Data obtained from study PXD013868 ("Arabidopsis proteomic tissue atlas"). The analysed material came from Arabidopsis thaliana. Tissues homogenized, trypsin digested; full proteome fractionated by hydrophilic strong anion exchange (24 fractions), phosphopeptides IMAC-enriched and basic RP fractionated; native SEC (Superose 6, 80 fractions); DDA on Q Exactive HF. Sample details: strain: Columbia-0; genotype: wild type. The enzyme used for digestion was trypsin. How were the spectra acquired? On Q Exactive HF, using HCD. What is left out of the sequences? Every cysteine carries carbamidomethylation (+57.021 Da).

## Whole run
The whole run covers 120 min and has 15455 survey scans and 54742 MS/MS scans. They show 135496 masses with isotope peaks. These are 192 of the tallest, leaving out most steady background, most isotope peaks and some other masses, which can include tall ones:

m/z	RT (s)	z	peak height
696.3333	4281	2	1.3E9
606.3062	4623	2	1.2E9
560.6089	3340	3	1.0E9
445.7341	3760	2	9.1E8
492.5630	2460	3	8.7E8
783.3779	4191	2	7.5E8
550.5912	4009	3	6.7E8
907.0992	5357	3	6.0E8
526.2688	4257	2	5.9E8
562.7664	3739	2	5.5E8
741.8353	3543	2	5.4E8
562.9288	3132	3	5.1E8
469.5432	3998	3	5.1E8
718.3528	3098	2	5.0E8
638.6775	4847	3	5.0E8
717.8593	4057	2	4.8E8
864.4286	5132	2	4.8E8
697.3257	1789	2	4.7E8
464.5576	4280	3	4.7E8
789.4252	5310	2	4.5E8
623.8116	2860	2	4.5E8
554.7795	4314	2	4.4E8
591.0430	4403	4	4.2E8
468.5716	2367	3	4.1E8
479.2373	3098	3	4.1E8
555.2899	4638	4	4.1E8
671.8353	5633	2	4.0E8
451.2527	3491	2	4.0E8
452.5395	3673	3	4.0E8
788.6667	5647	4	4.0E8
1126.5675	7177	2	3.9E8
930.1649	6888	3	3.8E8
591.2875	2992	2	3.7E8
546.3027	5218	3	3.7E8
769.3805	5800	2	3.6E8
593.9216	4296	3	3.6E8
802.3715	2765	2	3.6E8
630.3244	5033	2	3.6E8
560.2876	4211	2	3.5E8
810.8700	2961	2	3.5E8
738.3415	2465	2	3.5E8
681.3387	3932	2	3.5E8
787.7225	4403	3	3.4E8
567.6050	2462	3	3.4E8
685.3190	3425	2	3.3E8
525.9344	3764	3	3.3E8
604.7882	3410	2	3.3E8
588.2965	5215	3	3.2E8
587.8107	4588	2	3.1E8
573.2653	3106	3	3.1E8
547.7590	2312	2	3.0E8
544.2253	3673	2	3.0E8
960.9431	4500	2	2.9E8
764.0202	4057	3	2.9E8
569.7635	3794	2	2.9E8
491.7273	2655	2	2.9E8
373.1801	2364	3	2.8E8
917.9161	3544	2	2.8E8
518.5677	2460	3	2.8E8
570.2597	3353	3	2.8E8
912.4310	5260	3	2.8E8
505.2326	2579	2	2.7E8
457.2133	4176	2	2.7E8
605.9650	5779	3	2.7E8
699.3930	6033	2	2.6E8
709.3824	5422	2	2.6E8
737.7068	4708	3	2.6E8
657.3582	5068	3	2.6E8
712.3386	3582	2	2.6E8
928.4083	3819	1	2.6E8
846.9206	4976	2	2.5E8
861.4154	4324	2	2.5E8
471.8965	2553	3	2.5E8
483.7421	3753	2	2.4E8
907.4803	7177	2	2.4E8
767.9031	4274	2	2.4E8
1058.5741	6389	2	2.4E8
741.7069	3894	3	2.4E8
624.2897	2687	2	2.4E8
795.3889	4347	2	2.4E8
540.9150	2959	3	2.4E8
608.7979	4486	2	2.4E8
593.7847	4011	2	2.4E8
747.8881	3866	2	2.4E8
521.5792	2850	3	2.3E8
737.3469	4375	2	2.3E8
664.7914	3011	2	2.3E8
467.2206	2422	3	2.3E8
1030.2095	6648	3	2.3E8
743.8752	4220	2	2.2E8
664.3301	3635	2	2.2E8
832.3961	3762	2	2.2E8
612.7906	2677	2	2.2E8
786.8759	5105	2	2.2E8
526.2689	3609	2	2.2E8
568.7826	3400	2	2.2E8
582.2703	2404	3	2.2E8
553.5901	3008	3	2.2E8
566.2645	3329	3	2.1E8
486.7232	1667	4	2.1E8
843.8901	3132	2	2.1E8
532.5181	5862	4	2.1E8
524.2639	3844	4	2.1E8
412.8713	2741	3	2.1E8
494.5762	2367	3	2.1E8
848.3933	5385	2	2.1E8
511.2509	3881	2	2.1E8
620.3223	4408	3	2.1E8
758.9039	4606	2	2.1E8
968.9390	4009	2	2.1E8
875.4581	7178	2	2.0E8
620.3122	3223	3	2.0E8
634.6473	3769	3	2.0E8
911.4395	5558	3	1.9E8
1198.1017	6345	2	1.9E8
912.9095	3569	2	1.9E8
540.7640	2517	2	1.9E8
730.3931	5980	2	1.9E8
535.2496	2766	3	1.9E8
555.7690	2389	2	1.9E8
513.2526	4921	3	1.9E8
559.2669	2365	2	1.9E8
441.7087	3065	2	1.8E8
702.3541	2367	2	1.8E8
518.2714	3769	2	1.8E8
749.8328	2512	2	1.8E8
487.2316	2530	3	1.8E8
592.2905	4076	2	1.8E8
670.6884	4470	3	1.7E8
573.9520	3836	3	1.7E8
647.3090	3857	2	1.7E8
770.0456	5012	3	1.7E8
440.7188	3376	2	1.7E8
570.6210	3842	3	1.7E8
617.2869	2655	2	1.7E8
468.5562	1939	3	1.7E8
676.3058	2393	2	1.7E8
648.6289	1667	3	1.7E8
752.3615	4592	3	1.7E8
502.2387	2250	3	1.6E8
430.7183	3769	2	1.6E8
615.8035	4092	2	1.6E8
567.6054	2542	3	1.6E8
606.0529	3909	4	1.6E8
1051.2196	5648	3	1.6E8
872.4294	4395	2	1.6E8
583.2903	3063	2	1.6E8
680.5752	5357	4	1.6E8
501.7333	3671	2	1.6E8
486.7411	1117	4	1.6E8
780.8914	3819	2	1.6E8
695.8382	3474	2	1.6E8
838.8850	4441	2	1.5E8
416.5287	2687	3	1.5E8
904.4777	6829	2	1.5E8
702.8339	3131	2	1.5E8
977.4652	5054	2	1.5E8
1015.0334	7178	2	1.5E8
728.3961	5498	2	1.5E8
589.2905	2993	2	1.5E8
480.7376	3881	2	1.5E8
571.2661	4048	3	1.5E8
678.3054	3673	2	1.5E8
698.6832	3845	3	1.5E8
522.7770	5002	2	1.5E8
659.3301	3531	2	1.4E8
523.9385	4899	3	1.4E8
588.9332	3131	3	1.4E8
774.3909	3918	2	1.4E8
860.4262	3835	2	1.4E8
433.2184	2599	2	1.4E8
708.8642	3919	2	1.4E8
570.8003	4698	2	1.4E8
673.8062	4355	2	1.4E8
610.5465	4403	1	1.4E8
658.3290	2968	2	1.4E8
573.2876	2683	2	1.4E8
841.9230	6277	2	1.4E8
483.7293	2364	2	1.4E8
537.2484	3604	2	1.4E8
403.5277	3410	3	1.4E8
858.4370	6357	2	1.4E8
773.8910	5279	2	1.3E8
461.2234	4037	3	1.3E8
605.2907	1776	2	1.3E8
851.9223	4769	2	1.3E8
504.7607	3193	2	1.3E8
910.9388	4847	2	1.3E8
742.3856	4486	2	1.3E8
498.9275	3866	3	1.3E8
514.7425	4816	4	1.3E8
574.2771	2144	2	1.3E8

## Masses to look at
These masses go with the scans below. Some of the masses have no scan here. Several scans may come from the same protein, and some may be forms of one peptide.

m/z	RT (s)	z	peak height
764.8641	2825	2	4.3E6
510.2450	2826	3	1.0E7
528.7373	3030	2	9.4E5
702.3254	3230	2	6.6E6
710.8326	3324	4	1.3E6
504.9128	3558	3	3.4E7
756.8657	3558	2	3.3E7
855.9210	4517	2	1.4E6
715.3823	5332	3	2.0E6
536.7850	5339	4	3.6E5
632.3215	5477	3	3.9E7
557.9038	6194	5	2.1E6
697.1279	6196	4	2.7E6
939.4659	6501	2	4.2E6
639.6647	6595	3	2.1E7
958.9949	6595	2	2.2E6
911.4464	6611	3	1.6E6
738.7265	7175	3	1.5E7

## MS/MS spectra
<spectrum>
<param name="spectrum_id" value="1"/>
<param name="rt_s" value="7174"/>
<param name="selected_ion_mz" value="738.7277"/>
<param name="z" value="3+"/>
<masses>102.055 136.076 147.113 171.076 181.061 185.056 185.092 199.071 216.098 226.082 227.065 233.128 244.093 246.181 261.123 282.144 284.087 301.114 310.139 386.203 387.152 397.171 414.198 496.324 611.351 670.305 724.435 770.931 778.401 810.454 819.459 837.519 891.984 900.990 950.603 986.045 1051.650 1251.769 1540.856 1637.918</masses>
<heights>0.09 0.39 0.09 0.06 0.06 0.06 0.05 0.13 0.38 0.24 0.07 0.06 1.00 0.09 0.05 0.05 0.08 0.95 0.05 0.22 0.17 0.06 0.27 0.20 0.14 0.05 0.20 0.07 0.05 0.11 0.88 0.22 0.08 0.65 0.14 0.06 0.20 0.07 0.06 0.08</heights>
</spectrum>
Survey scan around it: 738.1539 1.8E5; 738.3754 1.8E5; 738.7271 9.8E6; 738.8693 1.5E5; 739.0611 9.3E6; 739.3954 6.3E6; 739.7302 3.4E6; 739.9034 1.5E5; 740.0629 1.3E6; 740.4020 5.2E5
Leading candidate: NEGIYPSSDSLTLLLDHLVK (confidence 0.99)
From: Pentatricopeptide repeat-containing protein At5g12100, mitochondrial (At5g12100, Q9FMQ1)
What each peak is:
244.093	b2
301.114	b3
819.459	y15²⁺
900.990	y16²⁺
136.076	immonium Y
216.098	a2
414.198	b4
226.082	b2-H2O
386.203	a4
837.519	y7
1051.650	y9
496.324	y4
724.435	y6
387.152	internal-PSSD
611.351	y5
950.603	y8
810.454	y15-H2O²⁺
147.113	y1
102.055	immonium E
246.181	y2
891.984	y16-H2O²⁺
284.087	b3-NH3
1637.918	y15
1251.769	y11
770.931	y14²⁺
227.065	b2-NH3
986.045	y18²⁺
233.128	internal-YP-CO
1540.856	y14
397.171	b4-NH3
261.123	internal-YP
185.092	internal-PS

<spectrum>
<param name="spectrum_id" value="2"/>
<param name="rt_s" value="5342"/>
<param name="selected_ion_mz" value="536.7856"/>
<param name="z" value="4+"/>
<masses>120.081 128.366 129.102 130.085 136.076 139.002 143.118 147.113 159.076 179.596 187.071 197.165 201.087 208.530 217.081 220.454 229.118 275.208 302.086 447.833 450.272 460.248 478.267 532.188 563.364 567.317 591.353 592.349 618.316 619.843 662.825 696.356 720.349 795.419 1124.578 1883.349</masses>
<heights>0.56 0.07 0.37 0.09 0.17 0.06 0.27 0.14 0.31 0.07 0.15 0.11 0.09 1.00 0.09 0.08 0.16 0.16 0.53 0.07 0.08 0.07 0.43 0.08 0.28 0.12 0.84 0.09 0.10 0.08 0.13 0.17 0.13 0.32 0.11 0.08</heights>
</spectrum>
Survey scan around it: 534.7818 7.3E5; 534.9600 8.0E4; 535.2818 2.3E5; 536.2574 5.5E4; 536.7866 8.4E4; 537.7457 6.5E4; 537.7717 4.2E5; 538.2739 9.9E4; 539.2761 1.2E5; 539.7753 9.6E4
Leading candidate: KVSYLLDAEDTIVEYEKK at M+1 (confidence 0.99)
From: PHD finger protein-like protein (PFP, C0SVJ2)
What each peak is:
591.353	b5
478.267	b4
129.102	y1-H2O
795.419	y6
136.076	immonium Y
696.356	y5
275.208	y2
147.113	y1
662.825	y11²⁺
720.349	y12²⁺
567.317	y4
1124.578	y9
618.316	b11²⁺
130.085	y1-NH3
450.272	a4
460.248	b4-H2O

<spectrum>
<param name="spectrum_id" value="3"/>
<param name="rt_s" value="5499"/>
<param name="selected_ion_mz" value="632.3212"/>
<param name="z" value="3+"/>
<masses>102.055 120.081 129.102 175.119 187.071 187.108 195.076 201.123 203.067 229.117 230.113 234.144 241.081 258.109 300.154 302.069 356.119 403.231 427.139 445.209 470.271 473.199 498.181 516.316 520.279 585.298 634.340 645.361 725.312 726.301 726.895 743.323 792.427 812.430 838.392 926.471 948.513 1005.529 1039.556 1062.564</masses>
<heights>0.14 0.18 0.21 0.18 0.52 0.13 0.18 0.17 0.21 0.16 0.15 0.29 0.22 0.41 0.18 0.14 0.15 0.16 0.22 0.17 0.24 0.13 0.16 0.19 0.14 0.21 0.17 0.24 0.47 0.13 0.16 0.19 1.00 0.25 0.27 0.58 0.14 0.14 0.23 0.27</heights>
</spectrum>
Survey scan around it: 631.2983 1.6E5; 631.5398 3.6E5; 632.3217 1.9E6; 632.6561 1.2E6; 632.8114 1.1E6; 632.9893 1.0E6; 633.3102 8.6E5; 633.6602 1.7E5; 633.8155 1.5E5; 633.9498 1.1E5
Leading candidate: QEGEALDLLNNLDHVSK (confidence 0.99)
From: PHD finger protein-like protein (PFP, C0SVJ2)
What each peak is:
926.471	y8
187.071	internal-EG
725.312	b7-H2O
258.109	b2
234.144	y2
838.392	b8-H2O
812.430	y7
470.271	y4
1039.556	y9
241.081	b2-NH3
427.139	b4-NH3
129.102	y1-H2O
585.298	y5
743.323	b7
300.154	internal-ALD
201.123	internal-LD-CO
634.340	y11²⁺
229.117	internal-LD
498.181	b5-NH3
230.113	a2
102.055	immonium E
520.279	y9²⁺
726.301	b7-NH3
187.108	internal-VS
Probable co-eluting peptide: SDGGGVFEILDR [z=2] - y1 175.119, b2 203.067, y3 403.231, b6 473.199, y4 516.316, y5 645.361, y6 792.427, y8 948.513, y10 1062.564

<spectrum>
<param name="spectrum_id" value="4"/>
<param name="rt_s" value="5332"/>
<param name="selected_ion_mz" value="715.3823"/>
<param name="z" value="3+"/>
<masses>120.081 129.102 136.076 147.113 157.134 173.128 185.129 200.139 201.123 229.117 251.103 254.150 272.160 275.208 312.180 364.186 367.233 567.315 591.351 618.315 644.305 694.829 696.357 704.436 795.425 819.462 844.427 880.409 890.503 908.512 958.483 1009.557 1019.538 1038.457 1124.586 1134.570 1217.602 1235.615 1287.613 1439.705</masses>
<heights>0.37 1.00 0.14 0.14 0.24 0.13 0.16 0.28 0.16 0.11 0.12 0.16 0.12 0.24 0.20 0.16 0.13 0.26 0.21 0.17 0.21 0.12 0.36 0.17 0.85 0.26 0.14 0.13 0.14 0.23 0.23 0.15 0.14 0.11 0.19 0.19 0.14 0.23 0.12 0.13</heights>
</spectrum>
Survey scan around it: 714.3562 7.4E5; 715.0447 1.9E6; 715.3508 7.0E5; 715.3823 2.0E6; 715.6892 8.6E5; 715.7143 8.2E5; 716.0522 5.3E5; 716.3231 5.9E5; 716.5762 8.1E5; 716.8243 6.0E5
Leading candidate: KVSYLLDAEDTIVEYEKK at M+1 (confidence 0.99)
From: PHD finger protein-like protein (PFP, C0SVJ2)
What each peak is:
129.102	y1-H2O
795.425	y6
696.357	y5
819.462	b7
567.315	y4
275.208	y2
1235.615	b11
958.483	y16²⁺
908.512	y7
591.351	b5
1124.586	y9
1134.570	b10
704.436	b6
618.315	b11²⁺
364.186	internal-SYL
201.123	internal-LD-CO
1009.557	y8
890.503	b8
136.076	immonium Y
147.113	y1
1217.602	b11-H2O
1019.538	b9
1439.705	y12
251.103	internal-SY
229.117	internal-LD

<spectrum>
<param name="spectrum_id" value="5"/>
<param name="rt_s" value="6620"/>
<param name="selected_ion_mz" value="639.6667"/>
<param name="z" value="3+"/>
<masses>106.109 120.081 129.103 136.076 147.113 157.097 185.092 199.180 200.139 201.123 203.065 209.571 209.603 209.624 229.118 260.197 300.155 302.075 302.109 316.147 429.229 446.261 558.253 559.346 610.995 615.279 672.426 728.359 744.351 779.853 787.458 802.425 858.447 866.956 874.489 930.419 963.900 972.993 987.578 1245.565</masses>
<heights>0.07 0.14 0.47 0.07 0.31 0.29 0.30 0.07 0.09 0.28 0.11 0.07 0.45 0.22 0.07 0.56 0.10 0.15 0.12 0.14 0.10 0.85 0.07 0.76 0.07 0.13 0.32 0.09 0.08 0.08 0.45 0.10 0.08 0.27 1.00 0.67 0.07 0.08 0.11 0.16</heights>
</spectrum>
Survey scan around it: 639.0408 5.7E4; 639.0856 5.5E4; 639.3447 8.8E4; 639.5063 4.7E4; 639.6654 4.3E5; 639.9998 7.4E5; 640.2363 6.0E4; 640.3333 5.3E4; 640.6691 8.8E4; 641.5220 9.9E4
Leading candidate: AKQDDGLSDLSDILGELK (confidence 0.99)
From: SNAP25 homologous protein SNAP33 (SNAP33, Q9S7P9)
What each peak is:
874.489	y8
446.261	y4
559.346	y5
930.419	b9
260.197	y2
129.103	y1-H2O
787.458	y7
672.426	y6
147.113	y1
201.123	internal-LS
1245.565	b12
615.279	b6
203.065	internal-SD
987.578	y9
300.155	internal-LGE
728.359	b7
200.139	b2
229.118	internal-DL
558.253	b5

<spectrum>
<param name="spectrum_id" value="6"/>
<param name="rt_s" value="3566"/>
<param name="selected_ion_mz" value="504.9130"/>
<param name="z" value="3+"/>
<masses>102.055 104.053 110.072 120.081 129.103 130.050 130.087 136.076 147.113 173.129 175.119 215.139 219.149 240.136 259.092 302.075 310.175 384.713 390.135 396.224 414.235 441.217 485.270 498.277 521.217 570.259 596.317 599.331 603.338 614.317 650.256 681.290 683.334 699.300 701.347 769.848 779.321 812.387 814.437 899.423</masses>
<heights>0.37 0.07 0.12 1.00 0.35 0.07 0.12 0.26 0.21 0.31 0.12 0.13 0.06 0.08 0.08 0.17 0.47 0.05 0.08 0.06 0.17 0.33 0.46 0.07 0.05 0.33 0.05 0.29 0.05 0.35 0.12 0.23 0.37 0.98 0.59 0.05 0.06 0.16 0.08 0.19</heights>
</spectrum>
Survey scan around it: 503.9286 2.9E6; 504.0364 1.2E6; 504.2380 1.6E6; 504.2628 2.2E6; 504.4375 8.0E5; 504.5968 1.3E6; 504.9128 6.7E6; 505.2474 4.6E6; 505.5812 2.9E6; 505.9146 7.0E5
Leading candidate: KGVEAESIEEMYK (confidence 0.99)
From: Large ribosomal subunit protein uL18y (RPL5B, P49227)
What each peak is:
699.300	y5
701.347	b7
310.175	y2
485.270	b5
102.055	immonium E
683.334	b7-H2O
614.317	b6
129.103	y1-H2O
570.259	y4
441.217	y3
136.076	immonium Y
681.290	y5-H2O
147.113	y1
899.423	y7
414.235	b4
812.387	y6
130.087	y1-NH3
259.092	internal-EE
390.135	internal-EEM
814.437	b8
104.053	immonium M
396.224	b4-H2O

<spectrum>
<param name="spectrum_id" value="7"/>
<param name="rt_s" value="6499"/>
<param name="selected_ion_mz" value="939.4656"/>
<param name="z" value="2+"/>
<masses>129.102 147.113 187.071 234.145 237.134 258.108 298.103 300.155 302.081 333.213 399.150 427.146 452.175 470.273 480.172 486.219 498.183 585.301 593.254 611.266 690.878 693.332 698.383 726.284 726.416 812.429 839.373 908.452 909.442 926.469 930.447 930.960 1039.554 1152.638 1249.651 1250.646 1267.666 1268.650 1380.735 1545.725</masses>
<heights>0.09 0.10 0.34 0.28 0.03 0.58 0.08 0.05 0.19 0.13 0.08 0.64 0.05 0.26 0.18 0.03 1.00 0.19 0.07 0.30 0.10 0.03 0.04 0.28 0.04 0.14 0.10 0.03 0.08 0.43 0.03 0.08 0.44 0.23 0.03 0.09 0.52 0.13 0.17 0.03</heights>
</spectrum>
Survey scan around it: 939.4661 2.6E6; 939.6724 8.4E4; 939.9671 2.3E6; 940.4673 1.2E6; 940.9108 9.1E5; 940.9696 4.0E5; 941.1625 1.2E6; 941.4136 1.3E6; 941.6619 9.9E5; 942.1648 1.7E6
Against scan 3, this peptide measures about 17.03 Da lighter. The peaks in common include scan 3's y2, y4, y5, y7, y8 and y9.
Leading candidate: [-17.0265]-QEGEALDLLNNLDHVSK (confidence 0.99)
From: PHD finger protein-like protein (PFP, C0SVJ2)
What each peak is:
498.183	b5
427.146	b4
258.108	internal-GEA
1267.666	y11
1039.554	y9
926.469	y8
187.071	internal-EG
611.266	b6
234.145	y2
470.273	y4
1152.638	y10
585.301	y5
480.172	b5-H2O
812.429	y7
333.213	y3
147.113	y1
839.373	b8
690.878	y12²⁺
1250.646	y11-NH3
129.102	y1-H2O
399.150	a4
930.960	p-NH3²⁺
909.442	y8-NH3
298.103	b3
593.254	b6-H2O
300.155	internal-ALD
698.383	y6
237.134	internal-HV
1545.725	b14
1249.651	y11-H2O
908.452	y8-H2O

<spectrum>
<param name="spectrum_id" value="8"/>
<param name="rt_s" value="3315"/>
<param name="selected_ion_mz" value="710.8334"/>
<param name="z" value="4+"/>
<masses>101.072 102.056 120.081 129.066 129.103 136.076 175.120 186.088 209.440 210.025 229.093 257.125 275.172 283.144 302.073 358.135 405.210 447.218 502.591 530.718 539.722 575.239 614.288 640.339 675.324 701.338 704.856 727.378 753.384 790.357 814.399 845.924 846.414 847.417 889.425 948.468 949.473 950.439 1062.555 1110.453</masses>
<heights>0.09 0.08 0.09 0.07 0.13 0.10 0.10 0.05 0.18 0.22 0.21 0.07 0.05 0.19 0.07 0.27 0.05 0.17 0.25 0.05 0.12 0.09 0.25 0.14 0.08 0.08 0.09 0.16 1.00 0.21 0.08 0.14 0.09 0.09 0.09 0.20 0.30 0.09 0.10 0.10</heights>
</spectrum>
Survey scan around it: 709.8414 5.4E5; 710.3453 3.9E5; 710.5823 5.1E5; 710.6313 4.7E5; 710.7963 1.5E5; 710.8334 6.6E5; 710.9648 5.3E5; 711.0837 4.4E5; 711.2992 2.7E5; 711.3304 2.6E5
Leading candidate: CSEKIDESEAGQPENSTEAEKFVVR at M+1 (confidence 0.90)
From: PHD finger protein-like protein (PFP, C0SVJ2)
What each peak is:
753.384	y13²⁺
502.591	y13³⁺
640.339	y11²⁺
845.924	y15²⁺
539.722	b9²⁺
175.120	y1
120.081	immonium F
101.072	immonium Q
704.856	y12²⁺
575.239	b10²⁺
102.056	immonium E
257.125	internal-AGQ
530.718	b9-H2O²⁺
405.210	internal-EKF

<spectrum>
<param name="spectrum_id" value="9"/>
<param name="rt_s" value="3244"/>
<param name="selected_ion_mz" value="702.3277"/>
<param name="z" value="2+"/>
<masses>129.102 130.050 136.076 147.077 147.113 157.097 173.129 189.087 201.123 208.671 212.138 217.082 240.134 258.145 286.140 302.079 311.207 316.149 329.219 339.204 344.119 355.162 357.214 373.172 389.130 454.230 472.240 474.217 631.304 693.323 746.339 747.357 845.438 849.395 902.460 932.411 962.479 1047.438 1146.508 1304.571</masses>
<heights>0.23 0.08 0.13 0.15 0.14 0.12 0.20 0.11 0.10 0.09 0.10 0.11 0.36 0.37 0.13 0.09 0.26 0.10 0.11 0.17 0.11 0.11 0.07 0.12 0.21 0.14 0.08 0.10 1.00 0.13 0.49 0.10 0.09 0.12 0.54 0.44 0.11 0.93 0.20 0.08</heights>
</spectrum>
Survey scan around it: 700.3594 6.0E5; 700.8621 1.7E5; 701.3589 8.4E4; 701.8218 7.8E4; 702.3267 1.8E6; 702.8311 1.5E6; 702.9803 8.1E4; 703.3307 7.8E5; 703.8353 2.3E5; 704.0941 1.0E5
Leading candidate: VGTVDWDPNSGEK (confidence 0.99)
From: ARF guanine-nucleotide exchange factor GNL1 (GNL1, Q9FLY5)
What each peak is:
631.304	y6
1047.438	y9
932.411	y8
258.145	b3
240.134	b3-H2O
129.102	a2
1146.508	y10
173.129	internal-TV-CO
339.204	b4-H2O
147.113	y1
454.230	b5-H2O
693.323	p-H2O²⁺
157.097	b2
373.172	internal-GTVD
329.219	a4
316.149	y3-NH3
201.123	internal-TV
1304.571	y12
472.240	b5
357.214	b4

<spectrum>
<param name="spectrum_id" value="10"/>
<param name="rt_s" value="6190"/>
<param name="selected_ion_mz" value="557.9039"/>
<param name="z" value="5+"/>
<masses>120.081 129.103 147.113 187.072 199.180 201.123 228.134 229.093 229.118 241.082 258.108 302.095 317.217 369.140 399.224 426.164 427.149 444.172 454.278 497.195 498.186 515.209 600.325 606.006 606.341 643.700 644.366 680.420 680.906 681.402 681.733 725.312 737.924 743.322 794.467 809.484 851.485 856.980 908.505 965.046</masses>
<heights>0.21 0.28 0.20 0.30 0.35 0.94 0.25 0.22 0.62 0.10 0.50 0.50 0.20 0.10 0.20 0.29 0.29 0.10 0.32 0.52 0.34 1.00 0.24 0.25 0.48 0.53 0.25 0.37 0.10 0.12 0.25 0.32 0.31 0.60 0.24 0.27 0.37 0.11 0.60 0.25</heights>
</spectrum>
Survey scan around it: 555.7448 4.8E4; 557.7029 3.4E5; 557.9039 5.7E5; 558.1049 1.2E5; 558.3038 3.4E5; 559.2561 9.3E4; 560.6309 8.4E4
Leading candidate: QEGEALDLLNNLDHVSKVELLHGIK at M+1 (confidence 0.99)
From: PHD finger protein-like protein (PFP, C0SVJ2)
What each peak is:
515.209	b5
201.123	internal-LD-CO
229.118	internal-LD
908.505	y16²⁺
743.322	b7
643.700	y17³⁺
497.195	b5-H2O
258.108	b2
606.341	y16³⁺ isotope
851.485	y15²⁺
498.186	b5-NH3
725.312	b7-H2O
454.278	y4
737.924	y13²⁺
187.072	internal-EG
426.164	b4-H2O
427.149	b4-NH3
129.103	y1-H2O
809.484	y7
228.134	internal-LN
965.046	y17²⁺
681.733	y18³⁺ isotope
606.006	y16³⁺
794.467	y14²⁺
229.093	internal-NN
147.113	y1
317.217	y3
681.402	y18³⁺
444.172	b4
241.082	b2-NH3

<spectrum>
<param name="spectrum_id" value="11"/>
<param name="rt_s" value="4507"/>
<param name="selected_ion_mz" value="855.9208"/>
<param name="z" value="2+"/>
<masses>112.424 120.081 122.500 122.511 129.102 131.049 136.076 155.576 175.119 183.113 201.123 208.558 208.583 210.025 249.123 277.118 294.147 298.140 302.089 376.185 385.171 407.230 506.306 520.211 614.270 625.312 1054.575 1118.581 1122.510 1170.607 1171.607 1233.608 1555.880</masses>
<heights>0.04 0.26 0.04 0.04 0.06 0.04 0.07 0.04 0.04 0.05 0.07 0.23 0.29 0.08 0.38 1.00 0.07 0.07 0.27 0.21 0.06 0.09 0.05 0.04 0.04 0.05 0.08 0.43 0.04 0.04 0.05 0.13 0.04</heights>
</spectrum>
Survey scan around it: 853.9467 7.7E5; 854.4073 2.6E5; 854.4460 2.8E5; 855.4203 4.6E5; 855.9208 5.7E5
Leading candidate: FEVTDPASEEVVLM[+15.9949]K at M+1 (confidence 0.99)
From: ARF guanine-nucleotide exchange factor GNL1 (GNL1, Q9FLY5) (or a close relative)
What each peak is:
277.118	b2
1118.581	y10
249.123	a2
120.081	immonium F
376.185	b3
1233.608	y11
407.230	y3
1054.575	y10-CH4SO
201.123	internal-VT
294.147	y2
129.102	y1-H2O
385.171	internal-TDPA
183.113	internal-VT-H2O
506.306	y4

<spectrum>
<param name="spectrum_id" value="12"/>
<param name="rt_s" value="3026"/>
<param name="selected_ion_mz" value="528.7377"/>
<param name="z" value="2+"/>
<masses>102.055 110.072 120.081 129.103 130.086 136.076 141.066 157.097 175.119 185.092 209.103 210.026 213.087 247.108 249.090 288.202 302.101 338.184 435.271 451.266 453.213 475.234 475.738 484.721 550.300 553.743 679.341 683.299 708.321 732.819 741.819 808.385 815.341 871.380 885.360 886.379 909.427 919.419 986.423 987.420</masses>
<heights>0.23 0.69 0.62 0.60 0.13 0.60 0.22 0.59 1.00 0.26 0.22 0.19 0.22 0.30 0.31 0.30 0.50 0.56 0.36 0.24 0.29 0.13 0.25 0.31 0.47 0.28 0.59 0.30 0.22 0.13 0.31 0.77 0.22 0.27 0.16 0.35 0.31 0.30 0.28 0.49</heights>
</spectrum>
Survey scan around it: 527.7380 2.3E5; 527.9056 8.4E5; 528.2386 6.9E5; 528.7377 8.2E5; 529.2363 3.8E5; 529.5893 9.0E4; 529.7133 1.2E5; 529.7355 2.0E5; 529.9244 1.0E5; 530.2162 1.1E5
Leading candidate: M[+15.9949]TEEDFIR (confidence 0.98)
From: ARF guanine-nucleotide exchange factor GNL1 (GNL1, Q9FLY5) (or a close relative)
What each peak is:
175.119	y1
808.385	y6
120.081	immonium F
679.341	y5
550.300	y4
435.271	y3
249.090	b2
909.427	y7
288.202	y2
185.092	b2-CH4SO
102.055	immonium E

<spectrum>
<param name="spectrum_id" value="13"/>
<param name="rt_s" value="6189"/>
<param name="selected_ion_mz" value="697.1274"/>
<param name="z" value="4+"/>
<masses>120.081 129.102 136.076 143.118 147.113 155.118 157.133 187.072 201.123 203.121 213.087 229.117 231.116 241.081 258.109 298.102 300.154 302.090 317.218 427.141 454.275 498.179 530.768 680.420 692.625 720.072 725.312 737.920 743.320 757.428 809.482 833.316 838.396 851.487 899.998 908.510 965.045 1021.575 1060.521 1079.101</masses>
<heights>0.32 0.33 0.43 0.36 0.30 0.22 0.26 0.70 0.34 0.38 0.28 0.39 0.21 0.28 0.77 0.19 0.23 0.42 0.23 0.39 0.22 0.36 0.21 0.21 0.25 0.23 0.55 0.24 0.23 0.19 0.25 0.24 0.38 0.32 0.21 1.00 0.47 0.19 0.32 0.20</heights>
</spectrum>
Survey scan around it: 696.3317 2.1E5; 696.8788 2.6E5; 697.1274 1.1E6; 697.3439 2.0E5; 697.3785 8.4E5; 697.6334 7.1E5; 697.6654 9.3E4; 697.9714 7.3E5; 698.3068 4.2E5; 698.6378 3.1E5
Leading candidate: QEGEALDLLNNLDHVSKVELLHGIK at M+1 (confidence 0.99)
From: PHD finger protein-like protein (PFP, C0SVJ2)
What each peak is:
908.510	y16²⁺
258.109	b2
187.072	internal-EG
725.312	b7-H2O
965.045	y17²⁺
427.141	b4-NH3
229.117	internal-LD
838.396	b8-H2O
498.179	b5-NH3
201.123	internal-LD-CO
129.102	y1-H2O
851.487	y15²⁺
147.113	y1
241.081	b2-NH3
809.482	y7
692.625	p-NH3⁴⁺
737.920	y13²⁺
300.154	internal-ALD
317.218	y3
743.320	b7
454.275	y4
680.420	y12²⁺
899.998	y16-NH3²⁺
1079.101	y19²⁺
1021.575	y18²⁺
757.428	y20³⁺
298.102	b3-NH3

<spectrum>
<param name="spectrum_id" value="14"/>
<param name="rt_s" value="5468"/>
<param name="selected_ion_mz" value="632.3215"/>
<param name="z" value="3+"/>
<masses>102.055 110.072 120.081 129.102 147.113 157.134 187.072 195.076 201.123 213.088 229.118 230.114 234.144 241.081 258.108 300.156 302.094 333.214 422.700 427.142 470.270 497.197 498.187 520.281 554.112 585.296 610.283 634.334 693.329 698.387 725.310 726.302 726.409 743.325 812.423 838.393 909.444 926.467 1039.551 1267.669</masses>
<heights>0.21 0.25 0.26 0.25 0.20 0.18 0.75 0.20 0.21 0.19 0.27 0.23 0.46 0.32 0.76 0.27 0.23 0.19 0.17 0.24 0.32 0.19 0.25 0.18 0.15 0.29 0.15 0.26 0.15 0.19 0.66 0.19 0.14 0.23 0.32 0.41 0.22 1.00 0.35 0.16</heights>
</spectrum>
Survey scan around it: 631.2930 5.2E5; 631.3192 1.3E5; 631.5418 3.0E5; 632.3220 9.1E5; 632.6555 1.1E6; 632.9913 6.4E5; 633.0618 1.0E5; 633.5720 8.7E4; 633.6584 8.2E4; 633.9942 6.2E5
Same precursor as scan 3. Recurring here: that scan's y2, y4, y5, y7, y8, y9, y9²⁺ and y11²⁺.
Leading candidate: QEGEALDLLNNLDHVSK (confidence 0.99)
From: PHD finger protein-like protein (PFP, C0SVJ2)
What each peak is:
926.467	y8
258.108	b2
187.072	internal-EG
725.310	b7-H2O
234.144	y2
838.393	b8-H2O
1039.551	y9
470.270	y4
812.423	y7
241.081	b2-NH3
585.296	y5
229.118	internal-LD
300.156	internal-ALD
634.334	y11²⁺
110.072	immonium H
129.102	y1-H2O
498.187	b5-NH3
427.142	b4-NH3
230.114	a2
743.325	b7
909.444	y8-NH3
102.055	immonium E
201.123	internal-LD-CO
147.113	y1
698.387	y6
333.214	y3
726.302	b7-NH3
497.197	b5-H2O
520.281	y9²⁺
1267.669	y11
610.283	b6-H2O

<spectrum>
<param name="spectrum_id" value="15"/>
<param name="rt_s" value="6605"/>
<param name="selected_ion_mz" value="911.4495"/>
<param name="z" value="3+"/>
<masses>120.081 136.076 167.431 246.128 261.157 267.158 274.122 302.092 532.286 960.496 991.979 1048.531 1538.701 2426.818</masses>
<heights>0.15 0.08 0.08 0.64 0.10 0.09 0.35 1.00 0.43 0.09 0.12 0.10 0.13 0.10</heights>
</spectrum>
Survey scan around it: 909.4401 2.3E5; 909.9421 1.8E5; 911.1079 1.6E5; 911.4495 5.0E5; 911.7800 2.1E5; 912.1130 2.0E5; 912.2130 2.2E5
Leading candidate: CIFSQLPFISPLANECELHVDNK at M+1 (confidence 0.60)
From: ARF guanine-nucleotide exchange factor GNL1 (GNL1, Q9FLY5), if the peptide is right
What each peak is:
246.128	a2
274.122	b2
120.081	immonium F
1538.701	y13
991.979	y17²⁺
1048.531	y18²⁺
261.157	y2

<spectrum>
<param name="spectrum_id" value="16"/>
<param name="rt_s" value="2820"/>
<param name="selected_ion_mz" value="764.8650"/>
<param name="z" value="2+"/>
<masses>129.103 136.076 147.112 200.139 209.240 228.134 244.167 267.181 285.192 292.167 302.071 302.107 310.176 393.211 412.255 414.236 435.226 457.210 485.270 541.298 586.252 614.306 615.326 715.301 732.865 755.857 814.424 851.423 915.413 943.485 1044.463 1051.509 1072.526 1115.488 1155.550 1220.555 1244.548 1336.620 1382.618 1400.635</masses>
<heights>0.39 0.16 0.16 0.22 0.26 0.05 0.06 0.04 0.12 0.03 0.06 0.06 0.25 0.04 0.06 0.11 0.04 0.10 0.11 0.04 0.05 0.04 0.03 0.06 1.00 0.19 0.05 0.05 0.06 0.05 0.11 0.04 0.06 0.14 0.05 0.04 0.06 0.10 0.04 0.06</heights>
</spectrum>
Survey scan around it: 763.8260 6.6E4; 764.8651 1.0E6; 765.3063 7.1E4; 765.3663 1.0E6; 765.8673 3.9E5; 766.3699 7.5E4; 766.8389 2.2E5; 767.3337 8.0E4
Relative to scan 6, the neutral mass is about 16.00 Da heavier. Shared peaks include that scan's b4, b5, b6, b8, y1 and y2. Shifted by that mass: scan 6's y3 to 457.210, y4 to 586.252, y5 to 715.301, y7 to 915.413.
Leading candidate: KGVEAESIEEM[+15.9949]YK (confidence 0.99)
From: Large ribosomal subunit protein uL18y (RPL5B, P49227)
What each peak is:
732.865	p-CH4SO²⁺
129.103	y1-H2O
310.176	y2
755.857	p-H2O²⁺
136.076	immonium Y
147.112	y1
1115.488	y9
285.192	b3
1044.463	y8
485.270	b5
414.236	b4
457.210	y3
1336.620	y12-CH4SO
1244.548	y10
915.413	y7
715.301	y5
1400.635	y12
1072.526	b10
1155.550	b11-CH4SO
943.485	b9
814.424	b8
586.252	y4
267.181	b3-H2O
393.211	y3-CH4SO
1382.618	b12
614.306	b6
292.167	y2-H2O

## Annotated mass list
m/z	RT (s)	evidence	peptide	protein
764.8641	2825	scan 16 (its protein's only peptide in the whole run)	KGVEAESIEEM[+15.9949]YK	RPL5B (rests on one peptide)
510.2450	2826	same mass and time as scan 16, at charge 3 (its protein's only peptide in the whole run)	KGVEAESIEEM[+15.9949]YK	RPL5B (rests on one peptide)
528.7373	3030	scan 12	M[+15.9949]TEEDFIR	GNL1 (or a close relative)
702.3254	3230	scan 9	VGTVDWDPNSGEK	GNL1
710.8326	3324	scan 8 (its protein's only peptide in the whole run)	CSEKIDESEAGQPENSTEAEKFVVR at M+1	PFP (rests on one peptide)
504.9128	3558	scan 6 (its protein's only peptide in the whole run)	KGVEAESIEEMYK	RPL5B (rests on one peptide)
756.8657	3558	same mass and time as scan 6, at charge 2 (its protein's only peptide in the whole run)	KGVEAESIEEMYK	RPL5B (rests on one peptide)
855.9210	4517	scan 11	FEVTDPASEEVVLM[+15.9949]K at M+1	GNL1 (or a close relative)
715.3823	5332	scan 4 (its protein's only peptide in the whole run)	KVSYLLDAEDTIVEYEKK at M+1	PFP (rests on one peptide)
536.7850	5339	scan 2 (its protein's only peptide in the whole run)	KVSYLLDAEDTIVEYEKK at M+1	PFP (rests on one peptide)
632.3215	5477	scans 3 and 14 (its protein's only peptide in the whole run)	QEGEALDLLNNLDHVSK	PFP (rests on one peptide)
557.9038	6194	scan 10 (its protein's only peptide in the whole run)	QEGEALDLLNNLDHVSKVELLHGIK at M+1	PFP (rests on one peptide)
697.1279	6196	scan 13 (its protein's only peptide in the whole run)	QEGEALDLLNNLDHVSKVELLHGIK at M+1	PFP (rests on one peptide)
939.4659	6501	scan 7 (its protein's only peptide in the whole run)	[-17.0265]-QEGEALDLLNNLDHVSK	PFP (rests on one peptide)
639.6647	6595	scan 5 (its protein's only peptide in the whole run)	AKQDDGLSDLSDILGELK	SNAP33 (rests on one peptide)
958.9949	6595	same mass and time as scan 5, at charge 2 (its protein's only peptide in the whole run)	AKQDDGLSDLSDILGELK	SNAP33 (rests on one peptide)
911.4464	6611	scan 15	CIFSQLPFISPLANECELHVDNK at M+1 (uncertain)	GNL1, if the peptide is right
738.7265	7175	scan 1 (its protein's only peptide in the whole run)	NEGIYPSSDSLTLLLDHLVK	At5g12100 (rests on one peptide)

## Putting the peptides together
- Scans 2, 3, 4, 7, 8, 10, 13 and 14: 4 peptides of PHD finger protein-like protein (PFP, C0SVJ2). These scans cover residues 278-302, 360-377 and 389-413 of its 452 residues.
- Scans 9, 11 and 12: 3 peptides of ARF guanine-nucleotide exchange factor GNL1 (GNL1, Q9FLY5). These scans cover residues 148-162, 242-254 and 710-717 of its 1443 residues. 2 of the peptides could also come from a close relative. Scan 15 may belong here too.